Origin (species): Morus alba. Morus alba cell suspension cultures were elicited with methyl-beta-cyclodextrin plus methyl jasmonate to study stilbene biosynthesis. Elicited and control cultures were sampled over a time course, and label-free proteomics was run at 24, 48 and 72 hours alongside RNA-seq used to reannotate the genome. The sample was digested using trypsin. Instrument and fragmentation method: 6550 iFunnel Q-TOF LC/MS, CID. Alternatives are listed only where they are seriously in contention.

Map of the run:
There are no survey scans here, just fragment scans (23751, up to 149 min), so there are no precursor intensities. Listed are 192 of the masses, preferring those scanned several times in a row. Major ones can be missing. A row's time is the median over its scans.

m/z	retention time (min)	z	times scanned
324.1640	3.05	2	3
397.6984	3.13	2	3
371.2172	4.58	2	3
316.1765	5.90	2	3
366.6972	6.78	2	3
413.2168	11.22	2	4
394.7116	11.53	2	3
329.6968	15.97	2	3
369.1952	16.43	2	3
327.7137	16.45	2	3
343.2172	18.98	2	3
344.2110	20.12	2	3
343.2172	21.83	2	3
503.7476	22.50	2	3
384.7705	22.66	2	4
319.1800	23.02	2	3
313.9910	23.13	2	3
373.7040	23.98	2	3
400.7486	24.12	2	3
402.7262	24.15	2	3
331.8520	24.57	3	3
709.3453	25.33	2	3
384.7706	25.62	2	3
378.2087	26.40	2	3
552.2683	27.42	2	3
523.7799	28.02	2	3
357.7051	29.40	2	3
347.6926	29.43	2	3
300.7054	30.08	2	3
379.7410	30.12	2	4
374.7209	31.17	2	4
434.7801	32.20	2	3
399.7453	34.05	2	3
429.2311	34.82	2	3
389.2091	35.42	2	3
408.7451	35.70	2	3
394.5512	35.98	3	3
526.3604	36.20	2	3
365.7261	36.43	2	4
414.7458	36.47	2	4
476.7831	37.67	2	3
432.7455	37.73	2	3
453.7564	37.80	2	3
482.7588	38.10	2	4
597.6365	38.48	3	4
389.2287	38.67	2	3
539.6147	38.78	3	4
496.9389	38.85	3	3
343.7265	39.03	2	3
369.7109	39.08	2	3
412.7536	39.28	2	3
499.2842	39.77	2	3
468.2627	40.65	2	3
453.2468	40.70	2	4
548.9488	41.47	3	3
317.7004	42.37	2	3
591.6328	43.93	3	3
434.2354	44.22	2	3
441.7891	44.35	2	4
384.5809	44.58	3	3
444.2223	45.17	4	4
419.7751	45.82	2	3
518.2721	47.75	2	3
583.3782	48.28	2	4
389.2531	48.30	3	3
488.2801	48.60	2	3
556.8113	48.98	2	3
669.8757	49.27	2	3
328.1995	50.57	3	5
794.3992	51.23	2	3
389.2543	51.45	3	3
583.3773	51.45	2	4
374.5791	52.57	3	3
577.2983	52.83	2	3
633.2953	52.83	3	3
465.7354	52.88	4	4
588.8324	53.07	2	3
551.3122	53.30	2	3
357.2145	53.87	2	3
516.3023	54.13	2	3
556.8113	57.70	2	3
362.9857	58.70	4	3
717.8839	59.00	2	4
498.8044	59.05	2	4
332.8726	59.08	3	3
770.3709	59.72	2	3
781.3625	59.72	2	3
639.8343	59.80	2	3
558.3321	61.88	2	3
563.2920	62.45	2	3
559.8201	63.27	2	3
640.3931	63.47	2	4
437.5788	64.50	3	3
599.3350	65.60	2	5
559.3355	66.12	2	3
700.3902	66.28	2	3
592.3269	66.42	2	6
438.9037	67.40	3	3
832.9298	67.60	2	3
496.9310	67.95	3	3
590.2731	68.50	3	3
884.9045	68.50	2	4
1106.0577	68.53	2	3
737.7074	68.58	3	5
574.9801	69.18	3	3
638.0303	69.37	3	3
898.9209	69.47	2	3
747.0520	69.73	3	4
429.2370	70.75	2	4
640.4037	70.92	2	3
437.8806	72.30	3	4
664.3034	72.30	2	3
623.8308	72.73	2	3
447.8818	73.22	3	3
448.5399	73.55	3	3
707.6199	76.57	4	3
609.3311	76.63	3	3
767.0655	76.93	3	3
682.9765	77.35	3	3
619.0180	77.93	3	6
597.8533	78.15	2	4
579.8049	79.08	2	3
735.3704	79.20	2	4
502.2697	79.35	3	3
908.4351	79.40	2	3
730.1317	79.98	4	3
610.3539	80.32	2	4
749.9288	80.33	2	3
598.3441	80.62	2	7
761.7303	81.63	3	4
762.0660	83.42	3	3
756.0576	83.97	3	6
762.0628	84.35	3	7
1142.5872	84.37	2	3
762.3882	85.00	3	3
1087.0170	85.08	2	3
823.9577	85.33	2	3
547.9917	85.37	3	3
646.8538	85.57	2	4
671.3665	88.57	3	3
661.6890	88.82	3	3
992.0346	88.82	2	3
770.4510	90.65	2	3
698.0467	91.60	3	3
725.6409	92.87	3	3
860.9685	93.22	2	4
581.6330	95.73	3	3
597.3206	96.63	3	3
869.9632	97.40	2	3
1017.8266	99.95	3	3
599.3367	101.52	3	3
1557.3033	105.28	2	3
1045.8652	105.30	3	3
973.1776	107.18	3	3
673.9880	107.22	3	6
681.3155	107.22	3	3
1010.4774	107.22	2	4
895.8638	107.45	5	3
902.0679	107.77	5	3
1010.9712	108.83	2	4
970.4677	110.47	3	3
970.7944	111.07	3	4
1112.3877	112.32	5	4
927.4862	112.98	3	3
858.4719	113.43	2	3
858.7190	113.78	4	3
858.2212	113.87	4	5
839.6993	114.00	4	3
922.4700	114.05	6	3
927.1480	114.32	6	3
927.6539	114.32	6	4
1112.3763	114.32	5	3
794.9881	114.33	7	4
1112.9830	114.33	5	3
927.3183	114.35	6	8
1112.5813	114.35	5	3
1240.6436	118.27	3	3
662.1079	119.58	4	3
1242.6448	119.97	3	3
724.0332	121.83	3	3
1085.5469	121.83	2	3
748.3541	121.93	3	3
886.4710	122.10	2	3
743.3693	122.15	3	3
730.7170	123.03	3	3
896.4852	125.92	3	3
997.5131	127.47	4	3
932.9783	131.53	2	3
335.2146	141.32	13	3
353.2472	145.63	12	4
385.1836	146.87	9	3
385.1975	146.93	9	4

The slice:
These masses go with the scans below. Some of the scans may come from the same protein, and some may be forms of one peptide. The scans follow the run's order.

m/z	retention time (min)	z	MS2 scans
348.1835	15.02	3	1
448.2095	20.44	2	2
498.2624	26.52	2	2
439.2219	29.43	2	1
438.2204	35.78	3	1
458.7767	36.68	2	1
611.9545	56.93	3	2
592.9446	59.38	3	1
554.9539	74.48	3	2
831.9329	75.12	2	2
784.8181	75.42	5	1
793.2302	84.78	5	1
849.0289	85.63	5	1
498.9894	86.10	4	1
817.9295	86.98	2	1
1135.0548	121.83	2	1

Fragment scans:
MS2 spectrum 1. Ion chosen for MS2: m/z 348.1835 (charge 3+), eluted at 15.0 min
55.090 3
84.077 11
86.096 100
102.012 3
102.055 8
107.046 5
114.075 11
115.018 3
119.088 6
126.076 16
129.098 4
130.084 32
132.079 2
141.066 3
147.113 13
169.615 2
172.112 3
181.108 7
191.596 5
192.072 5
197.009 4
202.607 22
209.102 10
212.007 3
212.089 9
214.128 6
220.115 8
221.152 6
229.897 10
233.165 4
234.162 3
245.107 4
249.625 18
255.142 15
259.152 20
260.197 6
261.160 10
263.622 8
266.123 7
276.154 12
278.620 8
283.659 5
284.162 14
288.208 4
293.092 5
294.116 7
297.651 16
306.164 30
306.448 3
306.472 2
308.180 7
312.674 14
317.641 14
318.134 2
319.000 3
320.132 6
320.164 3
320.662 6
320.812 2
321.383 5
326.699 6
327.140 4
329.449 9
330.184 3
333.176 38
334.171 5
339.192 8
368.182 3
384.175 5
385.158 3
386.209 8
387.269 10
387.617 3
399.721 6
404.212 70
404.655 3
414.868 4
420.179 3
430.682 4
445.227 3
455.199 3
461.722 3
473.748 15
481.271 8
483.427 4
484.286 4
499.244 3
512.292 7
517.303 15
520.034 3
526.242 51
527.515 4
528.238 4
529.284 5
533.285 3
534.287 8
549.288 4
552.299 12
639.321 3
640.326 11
Fragment ions:
- y(1), 147.113
- y(2), 276.154
- y(3), 333.176
- y(4), 404.212
- y(5), 517.303
- y(5)^2+, 259.152
- b(2), 209.102
- b(3), 266.123
- b(5), 526.242
- b(5)^2+, 263.622
- b(6), 639.321
- b(6)^2+, 320.164
- y(1)-NH3, 130.084
- a(2), 181.108
- int HGPY, 455.199
- Imm-L/I, 86.096
- Imm-E, 102.055
Top hit: AHGPYIAGEK (high)

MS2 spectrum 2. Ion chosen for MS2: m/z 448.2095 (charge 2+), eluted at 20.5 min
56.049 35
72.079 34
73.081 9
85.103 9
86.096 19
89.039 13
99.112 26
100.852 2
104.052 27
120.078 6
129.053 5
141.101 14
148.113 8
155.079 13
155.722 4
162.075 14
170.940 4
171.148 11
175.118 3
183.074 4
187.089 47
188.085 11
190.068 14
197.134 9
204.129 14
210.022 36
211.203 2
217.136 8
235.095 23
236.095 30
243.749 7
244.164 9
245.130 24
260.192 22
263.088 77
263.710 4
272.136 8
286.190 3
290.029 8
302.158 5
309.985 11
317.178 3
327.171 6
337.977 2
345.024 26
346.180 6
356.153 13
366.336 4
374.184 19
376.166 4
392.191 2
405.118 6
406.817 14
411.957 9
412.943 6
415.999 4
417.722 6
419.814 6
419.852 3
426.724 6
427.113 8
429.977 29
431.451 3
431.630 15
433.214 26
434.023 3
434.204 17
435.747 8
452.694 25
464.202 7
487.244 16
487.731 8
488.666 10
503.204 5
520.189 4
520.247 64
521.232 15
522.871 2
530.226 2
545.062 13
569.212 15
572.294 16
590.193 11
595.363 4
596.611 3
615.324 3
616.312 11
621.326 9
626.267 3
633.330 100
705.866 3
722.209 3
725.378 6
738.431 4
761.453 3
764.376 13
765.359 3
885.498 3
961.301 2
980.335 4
Fragment ions:
- y(1), 175.118
- y(4), 433.214
- y(5), 520.247
- y(6), 633.330
- y(7), 764.376
- b(2), 263.088
- y(2)-NH3, 272.136
- y(6)-H2O, 615.324
- a(2), 235.095
- Imm-L/I, 86.096
- Imm-M, 104.052
Top hit: MMLSGSNR (high)

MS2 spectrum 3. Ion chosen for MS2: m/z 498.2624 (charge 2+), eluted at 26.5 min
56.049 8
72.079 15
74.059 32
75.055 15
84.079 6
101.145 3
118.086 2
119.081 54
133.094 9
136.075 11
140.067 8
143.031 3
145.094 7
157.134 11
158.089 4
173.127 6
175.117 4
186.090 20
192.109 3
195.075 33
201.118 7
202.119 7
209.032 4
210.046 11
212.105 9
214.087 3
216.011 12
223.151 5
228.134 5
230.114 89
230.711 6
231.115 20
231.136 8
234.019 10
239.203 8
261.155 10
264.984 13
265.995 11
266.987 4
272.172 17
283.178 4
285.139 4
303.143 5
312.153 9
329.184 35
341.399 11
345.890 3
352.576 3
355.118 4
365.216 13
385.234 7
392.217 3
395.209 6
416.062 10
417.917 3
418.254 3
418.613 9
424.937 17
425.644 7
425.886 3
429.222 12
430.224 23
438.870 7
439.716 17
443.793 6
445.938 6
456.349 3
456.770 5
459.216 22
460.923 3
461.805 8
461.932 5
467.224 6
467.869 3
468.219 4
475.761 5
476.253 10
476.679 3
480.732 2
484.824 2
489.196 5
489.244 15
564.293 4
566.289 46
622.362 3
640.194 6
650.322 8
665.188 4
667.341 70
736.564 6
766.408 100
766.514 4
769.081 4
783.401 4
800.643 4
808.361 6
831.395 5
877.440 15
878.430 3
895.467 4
Fragment ions:
- y(1), 175.117
- y(3), 467.224
- y(4), 566.289
- y(5), 667.341
- y(6), 766.408
- b(2), 230.114
- b(3), 329.184
- b(4), 430.224
- y(1)-NH3, 158.089
- y(5)-NH3, 650.322
- y(7)-NH3, 877.440
- b(2)-H2O, 212.105
- b(3)-NH3, 312.153
- a(1), 74.059
- a(2), 202.119
- int QV, 228.134
- Imm-V, 72.079
- Imm-Y, 136.075
Top hit: TQVTVEYR (high)

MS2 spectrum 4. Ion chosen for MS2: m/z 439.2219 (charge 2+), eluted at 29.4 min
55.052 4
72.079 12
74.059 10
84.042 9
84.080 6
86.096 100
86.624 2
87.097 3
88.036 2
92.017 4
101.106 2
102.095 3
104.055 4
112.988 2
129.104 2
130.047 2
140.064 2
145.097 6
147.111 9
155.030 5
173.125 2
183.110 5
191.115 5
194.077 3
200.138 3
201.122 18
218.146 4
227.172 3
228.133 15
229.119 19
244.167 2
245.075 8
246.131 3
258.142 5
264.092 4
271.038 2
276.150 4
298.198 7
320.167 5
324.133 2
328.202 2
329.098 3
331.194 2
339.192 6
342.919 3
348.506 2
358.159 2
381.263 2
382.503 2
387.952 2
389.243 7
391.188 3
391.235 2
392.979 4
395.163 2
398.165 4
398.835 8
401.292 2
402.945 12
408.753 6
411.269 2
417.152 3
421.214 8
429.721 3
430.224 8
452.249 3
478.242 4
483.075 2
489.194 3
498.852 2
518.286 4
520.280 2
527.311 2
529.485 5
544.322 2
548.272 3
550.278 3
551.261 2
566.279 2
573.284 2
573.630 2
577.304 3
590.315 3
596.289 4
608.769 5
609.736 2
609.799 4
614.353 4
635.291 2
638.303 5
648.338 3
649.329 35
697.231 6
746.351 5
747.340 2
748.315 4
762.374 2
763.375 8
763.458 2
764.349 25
Fragment ions:
- y(1), 147.111
- y(2), 276.150
- y(3), 389.243
- y(4), 520.280
- y(5), 649.329
- y(6), 764.349
- b(2), 229.119
- b(3), 358.159
- b(4), 489.194
- y(1)-H2O, 129.104
- y(2)-H2O, 258.142
- y(6)-H2O, 746.351
- a(2), 201.122
- int DE, 245.075
- Imm-K-NH3, 84.080
- Imm-L/I, 86.096
- Imm-K, 101.106
- Imm-M, 104.055
Top hit: LDEMLEK (high)

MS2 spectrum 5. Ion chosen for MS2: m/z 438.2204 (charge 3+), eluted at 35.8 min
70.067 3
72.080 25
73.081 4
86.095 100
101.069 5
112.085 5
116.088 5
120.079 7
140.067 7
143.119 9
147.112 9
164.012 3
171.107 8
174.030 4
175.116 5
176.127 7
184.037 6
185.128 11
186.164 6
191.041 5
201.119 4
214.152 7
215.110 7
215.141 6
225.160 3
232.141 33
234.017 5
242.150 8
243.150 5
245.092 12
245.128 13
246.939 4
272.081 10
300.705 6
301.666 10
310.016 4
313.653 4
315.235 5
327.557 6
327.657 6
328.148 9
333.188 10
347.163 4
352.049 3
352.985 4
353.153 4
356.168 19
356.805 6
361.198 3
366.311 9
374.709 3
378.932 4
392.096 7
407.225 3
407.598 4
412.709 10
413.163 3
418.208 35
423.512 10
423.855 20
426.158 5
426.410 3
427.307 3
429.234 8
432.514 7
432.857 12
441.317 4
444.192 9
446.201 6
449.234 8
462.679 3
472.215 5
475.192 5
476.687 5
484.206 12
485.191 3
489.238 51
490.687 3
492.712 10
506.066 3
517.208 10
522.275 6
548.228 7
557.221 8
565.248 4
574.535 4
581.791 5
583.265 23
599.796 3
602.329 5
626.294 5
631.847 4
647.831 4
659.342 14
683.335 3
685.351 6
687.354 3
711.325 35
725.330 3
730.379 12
Fragment ions:
- y(1), 175.116
- y(2), 232.141
- y(3), 347.163
- y(4), 418.208
- y(5), 489.238
- y(5)^2+, 245.128
- y(6), 602.329
- y(6)^2+, 301.666
- y(7), 659.342
- y(8), 730.379
- b(4), 413.163
- b(5), 484.206
- b(6), 583.265
- b(7)^2+, 327.657
- b(8), 711.325
- b(8)^2+, 356.168
- b(9)^2+, 412.709
- y(2)-NH3, 215.110
- y(5)-NH3, 472.215
- b(6)-H2O, 565.248
- a(8), 683.335
- int LA, 185.128
- int AVA, 242.150
- Imm-V, 72.080
- Imm-L/I, 86.095
Top hit: HSGMAVAGLAADGR (high)

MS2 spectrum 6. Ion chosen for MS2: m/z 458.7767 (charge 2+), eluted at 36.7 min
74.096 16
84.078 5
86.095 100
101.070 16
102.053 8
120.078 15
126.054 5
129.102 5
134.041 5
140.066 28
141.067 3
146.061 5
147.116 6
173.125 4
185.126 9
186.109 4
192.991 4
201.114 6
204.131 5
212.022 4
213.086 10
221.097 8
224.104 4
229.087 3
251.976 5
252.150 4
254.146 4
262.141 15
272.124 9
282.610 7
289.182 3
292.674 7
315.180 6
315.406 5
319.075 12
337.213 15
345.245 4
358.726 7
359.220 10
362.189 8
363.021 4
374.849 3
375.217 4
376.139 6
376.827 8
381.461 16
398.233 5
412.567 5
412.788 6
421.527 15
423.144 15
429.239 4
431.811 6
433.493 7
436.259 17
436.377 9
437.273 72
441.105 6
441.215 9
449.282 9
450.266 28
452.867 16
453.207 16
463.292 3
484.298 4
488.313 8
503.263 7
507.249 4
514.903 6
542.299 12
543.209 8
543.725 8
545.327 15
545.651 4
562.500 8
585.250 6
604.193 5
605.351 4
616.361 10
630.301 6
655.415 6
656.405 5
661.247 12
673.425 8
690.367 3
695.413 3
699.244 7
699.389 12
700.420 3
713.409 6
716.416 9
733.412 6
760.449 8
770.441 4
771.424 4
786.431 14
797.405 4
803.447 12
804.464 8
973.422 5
Fragment ions:
- y(1), 147.116
- y(2), 262.141
- y(3), 375.217
- y(4), 488.313
- y(5), 545.327
- y(6), 673.425
- y(6)^2+, 337.213
- y(7), 760.449
- b(4), 429.239
- b(6), 655.415
- b(7), 770.441
- y(6)-NH3, 656.405
- a(1), 129.102
- p-NH3^2+, 450.266
- Imm-L/I, 86.095
Top hit: [Carbamyl]-ISKGLLDK (medium)

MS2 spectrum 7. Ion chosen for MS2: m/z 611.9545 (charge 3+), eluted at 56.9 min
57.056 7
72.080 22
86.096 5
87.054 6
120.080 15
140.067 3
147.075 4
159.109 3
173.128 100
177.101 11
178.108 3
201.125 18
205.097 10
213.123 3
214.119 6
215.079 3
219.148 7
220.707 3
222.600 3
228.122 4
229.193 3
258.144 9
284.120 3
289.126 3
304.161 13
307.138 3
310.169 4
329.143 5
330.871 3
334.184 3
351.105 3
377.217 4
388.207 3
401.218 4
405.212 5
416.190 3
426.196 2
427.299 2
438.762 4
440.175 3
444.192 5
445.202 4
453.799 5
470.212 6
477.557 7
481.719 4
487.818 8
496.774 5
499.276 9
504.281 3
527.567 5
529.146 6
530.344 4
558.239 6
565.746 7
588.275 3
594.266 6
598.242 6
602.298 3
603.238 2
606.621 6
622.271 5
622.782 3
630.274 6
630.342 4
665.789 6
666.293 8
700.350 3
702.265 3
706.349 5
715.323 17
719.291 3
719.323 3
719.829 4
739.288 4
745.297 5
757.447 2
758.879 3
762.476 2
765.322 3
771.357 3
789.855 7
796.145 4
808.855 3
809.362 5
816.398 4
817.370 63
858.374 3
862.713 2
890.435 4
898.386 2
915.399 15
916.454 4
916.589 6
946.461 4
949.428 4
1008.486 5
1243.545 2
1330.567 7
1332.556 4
Fragment ions:
- y(2), 307.138
- y(5), 630.274
- y(6), 745.297
- y(7), 858.374
- y(8), 915.399
- y(11), 1243.545
- y(11)^2+, 622.271
- y(12), 1330.567
- y(12)^2+, 665.789
- y(13)^2+, 715.323
- y(15)^2+, 817.370
- b(2), 201.125
- b(3), 258.144
- b(4), 405.212
- b(5), 504.281
- b(7), 706.349
- y(8)-NH3, 898.386
- y(15)-NH3^2+, 808.855
- a(2), 173.128
- a(4), 377.217
- int GF-CO, 177.101
- int GF, 205.097
- int NV, 214.119
- int DNV, 329.143
- Imm-V, 72.080
- Imm-L/I, 86.096
- Imm-F, 120.080
- y(12)^2+ isotope, 666.293
- y(15)-NH3^2+ isotope, 809.362
Top hit: SIGFVSDNVGLDADHC[Carbamidomethyl]K (high)

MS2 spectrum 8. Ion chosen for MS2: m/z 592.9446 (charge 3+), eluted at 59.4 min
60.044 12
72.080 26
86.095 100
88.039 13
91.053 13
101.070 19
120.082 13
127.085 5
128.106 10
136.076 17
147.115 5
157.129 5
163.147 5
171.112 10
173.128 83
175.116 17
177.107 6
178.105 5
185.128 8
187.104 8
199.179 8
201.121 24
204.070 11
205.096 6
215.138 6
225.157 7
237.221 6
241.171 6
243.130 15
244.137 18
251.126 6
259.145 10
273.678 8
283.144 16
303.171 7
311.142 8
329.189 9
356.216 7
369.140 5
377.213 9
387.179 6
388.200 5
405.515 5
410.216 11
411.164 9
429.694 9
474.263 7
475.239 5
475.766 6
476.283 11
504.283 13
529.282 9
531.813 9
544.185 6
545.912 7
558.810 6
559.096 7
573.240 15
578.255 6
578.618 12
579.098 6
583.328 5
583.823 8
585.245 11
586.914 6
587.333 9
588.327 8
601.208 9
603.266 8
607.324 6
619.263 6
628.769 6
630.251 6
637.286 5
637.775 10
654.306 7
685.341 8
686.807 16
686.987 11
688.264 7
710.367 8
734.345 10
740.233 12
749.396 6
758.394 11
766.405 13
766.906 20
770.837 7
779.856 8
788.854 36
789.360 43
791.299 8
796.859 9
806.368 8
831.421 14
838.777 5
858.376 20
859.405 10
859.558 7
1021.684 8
Compared with scan 7, the neutral mass is about 57.03 Da lighter. Recurring here: scan 7's b(2) and b(5). Shifted by that mass, divided by the ion's charge: that scan's y(5) to 573.240, y(6) to 688.264, y(8) to 858.376, y(12)^2+ to 637.286, y(13)^2+ to 686.807.
Fragment ions:
- y(1), 147.115
- y(3), 387.179
- y(5), 573.240
- y(6), 688.264
- y(8), 858.376
- y(8)^2+, 429.694
- y(12)^2+, 637.286
- y(13)^2+, 686.807
- y(15)^2+, 788.854
- b(2), 201.121
- b(5), 504.283
- y(11)-NH3^2+, 585.245
- y(12)-NH3^2+, 628.769
- y(15)-H2O^2+, 779.856
- a(1), 60.044
- a(2), 173.128
- a(5), 476.283
- Imm-V, 72.080
- Imm-L/I, 86.095
- Imm-D, 88.039
- Imm-F, 120.082
- y(15)^2+ isotope, 789.360
Top hit: SIGFVSDNVGLDADHCK (high)

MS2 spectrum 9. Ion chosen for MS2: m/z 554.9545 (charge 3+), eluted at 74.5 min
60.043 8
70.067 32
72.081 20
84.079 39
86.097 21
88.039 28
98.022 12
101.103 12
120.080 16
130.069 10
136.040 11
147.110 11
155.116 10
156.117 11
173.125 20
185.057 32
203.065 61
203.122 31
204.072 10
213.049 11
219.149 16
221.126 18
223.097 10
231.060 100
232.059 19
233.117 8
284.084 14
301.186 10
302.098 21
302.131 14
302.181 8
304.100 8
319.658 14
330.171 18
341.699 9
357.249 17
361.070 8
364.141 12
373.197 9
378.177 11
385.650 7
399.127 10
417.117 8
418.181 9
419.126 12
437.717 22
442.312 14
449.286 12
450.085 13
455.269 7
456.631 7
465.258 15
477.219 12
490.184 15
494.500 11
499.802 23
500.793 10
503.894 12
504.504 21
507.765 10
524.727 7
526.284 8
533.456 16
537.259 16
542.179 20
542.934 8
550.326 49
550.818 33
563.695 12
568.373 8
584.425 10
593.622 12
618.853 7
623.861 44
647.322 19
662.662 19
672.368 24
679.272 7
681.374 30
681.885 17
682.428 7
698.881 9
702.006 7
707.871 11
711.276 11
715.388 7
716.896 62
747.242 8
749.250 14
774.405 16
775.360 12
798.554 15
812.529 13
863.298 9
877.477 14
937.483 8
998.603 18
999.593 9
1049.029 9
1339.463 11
Fragment ions:
- y(3), 357.249
- y(7), 812.529
- y(8), 998.603
- y(8)^2+, 499.802
- y(9)^2+, 550.326
- y(10)^2+, 623.861
- y(11)^2+, 681.374
- y(12)^2+, 716.896
- y(13)^2+, 774.405
- b(2), 231.060
- b(3), 302.098
- b(4), 417.117
- y(11)-H2O^2+, 672.368
- b(2)-H2O, 213.049
- b(3)-H2O, 284.084
- a(1), 88.039
- a(2), 203.065
- Imm-P, 70.067
- Imm-V, 72.081
- Imm-L/I, 86.097
- Imm-F, 120.080
Top hit: DDADFTWEVVKPLK (high)

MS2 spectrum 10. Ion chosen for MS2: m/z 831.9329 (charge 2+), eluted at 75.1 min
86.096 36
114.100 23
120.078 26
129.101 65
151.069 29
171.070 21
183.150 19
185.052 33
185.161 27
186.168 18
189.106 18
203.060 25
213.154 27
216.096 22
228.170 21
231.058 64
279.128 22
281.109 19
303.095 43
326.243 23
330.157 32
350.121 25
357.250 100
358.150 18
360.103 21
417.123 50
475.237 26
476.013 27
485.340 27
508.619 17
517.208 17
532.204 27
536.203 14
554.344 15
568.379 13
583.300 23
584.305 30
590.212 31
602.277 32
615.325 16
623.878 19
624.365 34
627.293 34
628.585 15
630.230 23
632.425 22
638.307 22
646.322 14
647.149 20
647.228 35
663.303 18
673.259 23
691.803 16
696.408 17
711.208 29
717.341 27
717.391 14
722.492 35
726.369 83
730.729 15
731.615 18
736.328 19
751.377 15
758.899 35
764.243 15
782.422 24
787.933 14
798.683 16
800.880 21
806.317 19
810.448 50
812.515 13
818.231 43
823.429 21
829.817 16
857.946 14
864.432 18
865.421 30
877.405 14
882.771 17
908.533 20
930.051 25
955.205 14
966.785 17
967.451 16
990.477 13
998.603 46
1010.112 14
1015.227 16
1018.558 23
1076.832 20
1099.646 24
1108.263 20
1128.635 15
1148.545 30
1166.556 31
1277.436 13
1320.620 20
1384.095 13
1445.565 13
The same neutral mass as scan 9, at another charge. Shared peaks include that scan's b(2), b(4), y(3), y(7) and y(8).
Fragment ions:
- y(3), 357.250
- y(4), 485.340
- y(7), 812.515
- y(8), 998.603
- y(9), 1099.646
- b(2), 231.058
- b(4), 417.123
- y(1)-H2O, 129.101
- b(6)-H2O, 647.228
- Imm-L/I, 86.096
- Imm-F, 120.078
Top hit: DDADFTWEVVKPLK (fairly high)

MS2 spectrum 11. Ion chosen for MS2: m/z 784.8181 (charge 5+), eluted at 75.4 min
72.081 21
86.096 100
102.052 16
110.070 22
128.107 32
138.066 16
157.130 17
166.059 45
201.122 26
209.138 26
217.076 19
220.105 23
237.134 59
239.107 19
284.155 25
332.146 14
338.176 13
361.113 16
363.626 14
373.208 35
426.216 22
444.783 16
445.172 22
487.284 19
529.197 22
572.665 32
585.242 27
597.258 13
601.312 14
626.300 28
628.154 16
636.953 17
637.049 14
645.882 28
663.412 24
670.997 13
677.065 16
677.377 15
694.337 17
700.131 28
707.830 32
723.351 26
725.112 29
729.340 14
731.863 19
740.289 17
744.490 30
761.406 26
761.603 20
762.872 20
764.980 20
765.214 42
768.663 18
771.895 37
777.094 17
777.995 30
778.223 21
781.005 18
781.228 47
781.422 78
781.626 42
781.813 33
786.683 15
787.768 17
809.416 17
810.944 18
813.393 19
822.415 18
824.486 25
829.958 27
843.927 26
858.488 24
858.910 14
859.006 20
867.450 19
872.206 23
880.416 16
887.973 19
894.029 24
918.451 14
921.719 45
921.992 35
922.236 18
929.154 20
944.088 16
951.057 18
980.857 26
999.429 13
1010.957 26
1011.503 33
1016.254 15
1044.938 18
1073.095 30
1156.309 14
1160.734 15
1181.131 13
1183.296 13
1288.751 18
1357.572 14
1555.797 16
Fragment ions:
- y(3), 373.208
- y(11), 1288.751
- y(15)^3+, 572.665
- y(16)^2+, 894.029
- y(18)^3+, 677.065
- y(26)^3+, 980.857
- b(2), 237.134
- b(3), 338.176
- b(6), 663.412
- b(13)^2+, 731.863
- b(18)^2+, 1010.957
- b(28)^2+, 1555.797
- b(32)^3+, 1183.296
- b(13)-NH3^2+, 723.351
- b(16)-NH3^2+, 880.416
- a(2), 209.138
- p-H2O^5+, 781.228
- p-NH3^5+, 781.422
- Imm-V, 72.081
- Imm-L/I, 86.096
- Imm-H, 110.070
- p-NH3^5+ isotope, 781.626
Top hit: VHTVLISTQ[Deamidated]HDETVTNDEIAADLKEHVIKPVIPEK (very low)

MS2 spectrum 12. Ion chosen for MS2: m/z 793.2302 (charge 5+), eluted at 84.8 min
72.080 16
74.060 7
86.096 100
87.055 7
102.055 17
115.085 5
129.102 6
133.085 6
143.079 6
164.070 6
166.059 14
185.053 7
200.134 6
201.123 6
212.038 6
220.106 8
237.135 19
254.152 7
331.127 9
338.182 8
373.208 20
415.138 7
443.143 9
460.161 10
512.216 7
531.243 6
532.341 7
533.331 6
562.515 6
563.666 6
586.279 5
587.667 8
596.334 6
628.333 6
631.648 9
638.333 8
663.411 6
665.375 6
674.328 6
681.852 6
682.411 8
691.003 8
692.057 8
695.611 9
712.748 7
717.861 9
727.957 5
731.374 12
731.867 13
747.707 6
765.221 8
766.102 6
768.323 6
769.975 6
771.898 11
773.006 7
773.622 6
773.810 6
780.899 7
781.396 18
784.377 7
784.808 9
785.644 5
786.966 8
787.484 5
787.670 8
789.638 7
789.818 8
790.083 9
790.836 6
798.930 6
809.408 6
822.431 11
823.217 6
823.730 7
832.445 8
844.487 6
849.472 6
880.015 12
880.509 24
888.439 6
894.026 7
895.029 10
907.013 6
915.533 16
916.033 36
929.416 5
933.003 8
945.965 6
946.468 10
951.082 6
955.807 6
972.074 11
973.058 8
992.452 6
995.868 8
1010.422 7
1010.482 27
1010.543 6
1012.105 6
Fragment ions:
- y(1)^2+, 74.060
- y(3), 373.208
- y(6), 682.411
- y(13)^2+, 786.966
- y(14)^2+, 844.487
- y(15)^2+, 880.015
- y(16)^2+, 915.533
- y(17)^2+, 972.074
- b(2), 237.135
- b(3), 338.182
- b(6), 663.411
- b(13)^2+, 731.374
- b(14)^2+, 780.899
- b(16)^2+, 888.439
- b(17)^2+, 945.965
- b(18)^2+, 1010.482
- y(1)-H2O, 129.102
- y(6)-NH3, 665.375
- y(16)-NH3^2+, 907.013
- b(14)-H2O^2+, 771.898
- b(15)-H2O^2+, 822.431
- p-NH3^5+, 789.818
- int TND, 331.127
- Imm-V, 72.080
- Imm-L/I, 86.096
- Imm-N, 87.055
- Imm-E, 102.055
- y(15)^2+ isotope, 880.509
- b(17)^2+ isotope, 946.468
Top hit: VHTVLISTQHDETVTNDEIAADLK[Carbamyl]EHVIKPVIPEK (very low); VHTVLISTQHDETVTNDEIAADLKEHVIK[Carbamyl]PVIPEK (very low)
The fragments leave the site open.

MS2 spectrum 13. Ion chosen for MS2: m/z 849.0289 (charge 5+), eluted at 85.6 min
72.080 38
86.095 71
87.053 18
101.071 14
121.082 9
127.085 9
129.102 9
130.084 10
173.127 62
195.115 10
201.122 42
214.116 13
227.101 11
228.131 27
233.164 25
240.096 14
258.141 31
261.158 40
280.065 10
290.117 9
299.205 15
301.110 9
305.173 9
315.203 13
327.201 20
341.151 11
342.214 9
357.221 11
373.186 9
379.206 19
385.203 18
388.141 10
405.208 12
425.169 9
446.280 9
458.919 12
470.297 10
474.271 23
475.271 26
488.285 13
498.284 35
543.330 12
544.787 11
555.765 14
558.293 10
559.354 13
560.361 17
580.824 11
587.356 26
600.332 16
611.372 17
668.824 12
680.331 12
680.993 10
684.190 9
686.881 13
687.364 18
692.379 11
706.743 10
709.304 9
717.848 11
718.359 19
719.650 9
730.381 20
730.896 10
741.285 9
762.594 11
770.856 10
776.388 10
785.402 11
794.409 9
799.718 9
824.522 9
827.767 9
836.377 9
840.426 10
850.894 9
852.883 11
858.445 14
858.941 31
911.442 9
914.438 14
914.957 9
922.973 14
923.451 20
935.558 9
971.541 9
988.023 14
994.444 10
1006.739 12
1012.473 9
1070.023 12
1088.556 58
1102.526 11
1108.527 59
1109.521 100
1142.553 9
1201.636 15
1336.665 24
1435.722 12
Fragment ions:
- y(6), 692.379
- y(11)^2+, 580.824
- y(13)^2+, 686.881
- y(14)^2+, 730.381
- y(15)^2+, 794.409
- y(16)^2+, 858.445
- y(17)^2+, 922.973
- b(2), 201.122
- b(3), 258.141
- b(4), 405.208
- b(21)^2+, 1142.553
- b(22)^3+, 799.718
- y(1)-H2O, 129.102
- y(1)-NH3, 130.084
- y(15)-H2O^2+, 785.402
- y(17)-NH3^2+, 914.438
- a(2), 173.127
- int LVN, 327.201
- int VGLD, 385.203
- Imm-V, 72.080
- Imm-L/I, 86.095
- Imm-N, 87.053
- Imm-Q, 101.071
Top hit: SIGFVSDNVGLDADHC[Carbamidomethyl]K[Carbamyl]VLVNIEQQSPDIAQGVHGHLTK (very low)

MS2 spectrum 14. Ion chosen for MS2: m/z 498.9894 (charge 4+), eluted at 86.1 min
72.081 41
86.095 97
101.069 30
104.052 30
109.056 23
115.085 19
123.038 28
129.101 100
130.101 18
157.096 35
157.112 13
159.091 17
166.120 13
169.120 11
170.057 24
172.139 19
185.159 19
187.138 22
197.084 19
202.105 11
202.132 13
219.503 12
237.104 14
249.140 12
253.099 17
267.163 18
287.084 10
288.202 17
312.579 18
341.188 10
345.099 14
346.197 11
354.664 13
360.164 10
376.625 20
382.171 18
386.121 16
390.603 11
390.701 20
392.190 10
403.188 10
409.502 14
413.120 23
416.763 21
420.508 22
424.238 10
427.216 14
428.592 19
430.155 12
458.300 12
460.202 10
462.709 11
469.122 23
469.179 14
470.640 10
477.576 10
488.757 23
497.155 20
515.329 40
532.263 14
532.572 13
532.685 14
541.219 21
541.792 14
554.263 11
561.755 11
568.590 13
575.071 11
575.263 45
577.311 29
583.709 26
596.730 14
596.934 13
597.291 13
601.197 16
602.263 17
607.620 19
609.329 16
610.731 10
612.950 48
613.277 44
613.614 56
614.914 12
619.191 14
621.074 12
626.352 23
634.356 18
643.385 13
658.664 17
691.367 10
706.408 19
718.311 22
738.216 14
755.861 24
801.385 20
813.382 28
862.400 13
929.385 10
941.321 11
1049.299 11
Fragment ions: no assignments
Top hit: no reliable match

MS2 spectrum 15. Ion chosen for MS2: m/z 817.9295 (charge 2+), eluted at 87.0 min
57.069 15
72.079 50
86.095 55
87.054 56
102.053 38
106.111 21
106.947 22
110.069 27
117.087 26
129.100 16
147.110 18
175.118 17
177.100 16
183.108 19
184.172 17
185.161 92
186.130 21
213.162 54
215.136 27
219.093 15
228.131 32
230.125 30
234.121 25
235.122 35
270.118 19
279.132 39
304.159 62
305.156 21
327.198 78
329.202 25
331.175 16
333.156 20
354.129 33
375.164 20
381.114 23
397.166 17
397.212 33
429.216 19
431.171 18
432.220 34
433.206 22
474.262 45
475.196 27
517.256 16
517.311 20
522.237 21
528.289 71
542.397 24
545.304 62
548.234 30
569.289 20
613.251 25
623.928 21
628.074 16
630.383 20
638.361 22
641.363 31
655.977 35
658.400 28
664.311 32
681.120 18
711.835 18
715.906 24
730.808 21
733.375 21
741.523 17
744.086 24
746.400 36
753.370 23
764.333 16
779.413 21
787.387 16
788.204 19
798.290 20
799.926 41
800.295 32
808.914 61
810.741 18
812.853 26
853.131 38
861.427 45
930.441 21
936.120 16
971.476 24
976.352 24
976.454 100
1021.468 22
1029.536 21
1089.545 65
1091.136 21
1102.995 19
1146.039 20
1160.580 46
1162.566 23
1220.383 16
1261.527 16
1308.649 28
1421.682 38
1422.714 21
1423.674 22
Fragment ions:
- y(1), 175.118
- y(2), 304.159
- y(3), 433.206
- y(6), 746.400
- y(7), 861.427
- y(8), 976.454
- y(9), 1089.545
- y(10), 1160.580
- y(12), 1421.682
- b(2), 213.162
- b(3), 327.198
- b(4), 474.262
- b(5), 545.304
- b(6), 658.400
- b(5)-NH3, 528.289
- b(6)-NH3, 641.363
- a(2), 185.161
- a(5), 517.311
- p-NH3^2+, 808.914
- int NFA, 333.156
- Imm-V, 72.079
- Imm-L/I, 86.095
- Imm-N, 87.054
- Imm-E, 102.053
Top hit: VLNFAIDDSILEER picked at isotope +1 (fairly high)

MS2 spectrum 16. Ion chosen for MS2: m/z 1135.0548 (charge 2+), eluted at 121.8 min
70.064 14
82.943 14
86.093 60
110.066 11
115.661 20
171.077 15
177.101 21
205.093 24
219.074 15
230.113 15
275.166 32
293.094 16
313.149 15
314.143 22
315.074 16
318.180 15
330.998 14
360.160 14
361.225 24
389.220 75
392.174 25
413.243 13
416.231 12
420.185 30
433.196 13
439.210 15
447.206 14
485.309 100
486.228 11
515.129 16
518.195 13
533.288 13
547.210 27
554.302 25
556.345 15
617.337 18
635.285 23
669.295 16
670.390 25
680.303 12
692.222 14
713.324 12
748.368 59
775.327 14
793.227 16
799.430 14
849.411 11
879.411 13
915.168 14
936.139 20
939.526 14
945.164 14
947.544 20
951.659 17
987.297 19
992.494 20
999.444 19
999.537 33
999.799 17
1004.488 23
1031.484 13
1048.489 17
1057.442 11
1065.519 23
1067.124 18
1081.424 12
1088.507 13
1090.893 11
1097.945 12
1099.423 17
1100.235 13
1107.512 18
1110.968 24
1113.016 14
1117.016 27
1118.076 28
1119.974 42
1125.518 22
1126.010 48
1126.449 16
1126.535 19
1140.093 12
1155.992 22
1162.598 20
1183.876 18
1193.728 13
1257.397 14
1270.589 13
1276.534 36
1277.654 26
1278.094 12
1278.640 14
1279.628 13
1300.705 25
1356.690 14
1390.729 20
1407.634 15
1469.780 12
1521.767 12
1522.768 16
Fragment ions:
- y(2), 275.166
- y(4), 485.309
- y(5), 556.345
- y(6), 670.390
- y(7), 799.430
- y(9), 999.537
- y(10), 1162.598
- y(11), 1277.654
- y(12), 1390.729
- y(13), 1521.767
- b(4), 389.220
- b(6), 617.337
- b(7), 748.368
- b(8), 879.411
- b(9), 992.494
- b(10), 1107.512
- b(11), 1270.589
- a(4), 361.225
- p-NH3^2+, 1126.535
- int IGF, 318.180
- int IDM, 360.160
- Imm-P, 70.064
- y(13) isotope, 1522.768
Top hit: AIGFIDMMIDYSLENAPLQK (fairly high)

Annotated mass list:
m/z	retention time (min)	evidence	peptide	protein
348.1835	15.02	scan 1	AHGPYIAGEK	Glutathione S-transferase (W9RCX8)
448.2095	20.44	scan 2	MMLSGSNR	Proteasome subunit alpha type (W9QQK4)
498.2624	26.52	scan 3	TQVTVEYR	a variant or close relative of S-adenosylmethionine synthase (W9RAW2)
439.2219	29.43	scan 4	LDEMLEK	adenylate kinase (W9RSI3)
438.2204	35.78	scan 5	HSGMAVAGLAADGR	Proteasome subunit alpha type (W9QQK4)
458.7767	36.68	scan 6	[Carbamyl]-ISKGLLDK (uncertain)	Pyruvate dehydrogenase E1 component subunit beta (W9QLC8), if the peptide is right
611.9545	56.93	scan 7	SIGFVSDNVGLDADHC[Carbamidomethyl]K	S-adenosylmethionine synthase (W9RAW2)
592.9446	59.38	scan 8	SIGFVSDNVGLDADHCK	S-adenosylmethionine synthase (W9RAW2)
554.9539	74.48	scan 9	DDADFTWEVVKPLK	S-adenosylmethionine synthase (W9RAW2)
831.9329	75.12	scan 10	DDADFTWEVVKPLK	S-adenosylmethionine synthase (W9RAW2)
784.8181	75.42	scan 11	VHTVLISTQ[Deamidated]HDETVTNDEIAADLKEHVIKPVIPEK (only a guess)	S-adenosylmethionine synthase (W9RAW2), if the peptide is right
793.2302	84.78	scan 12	VHTVLISTQHDETVTNDEIAADLK[Carbamyl]EHVIKPVIPEK (only a guess)	S-adenosylmethionine synthase (W9RAW2), if the peptide is right
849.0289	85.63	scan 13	SIGFVSDNVGLDADHC[Carbamidomethyl]K[Carbamyl]VLVNIEQQSPDIAQGVHGHLTK (only a guess)	S-adenosylmethionine synthase (W9RAW2), if the peptide is right
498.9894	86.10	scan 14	unknown	-
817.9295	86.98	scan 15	VLNFAIDDSILEER picked at isotope +1	adenylate kinase (W9RSI3)
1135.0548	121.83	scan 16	AIGFIDMMIDYSLENAPLQK	Enoyl-[acyl-carrier-protein] reductase [NADH], chloroplastic (W9QYC5)

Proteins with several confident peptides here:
- Scans 2 and 5: 2 peptides of Proteasome subunit alpha type (L484_013680, W9QQK4, Morus notabilis). These scans cover residues 58-65 and 73-86 of its 249 residues.
- Scans 3, 7, 8, 9 and 10: 3 peptides of S-adenosylmethionine synthase (L484_025140, W9RAW2, Morus notabilis) or of its close relatives. Scans 11, 12 and 13 may belong here too.
- Scans 4 and 15: 2 peptides of adenylate kinase (L484_002680, W9RSI3, Morus notabilis). These scans cover residues 123-129 and 137-150 of its 241 residues.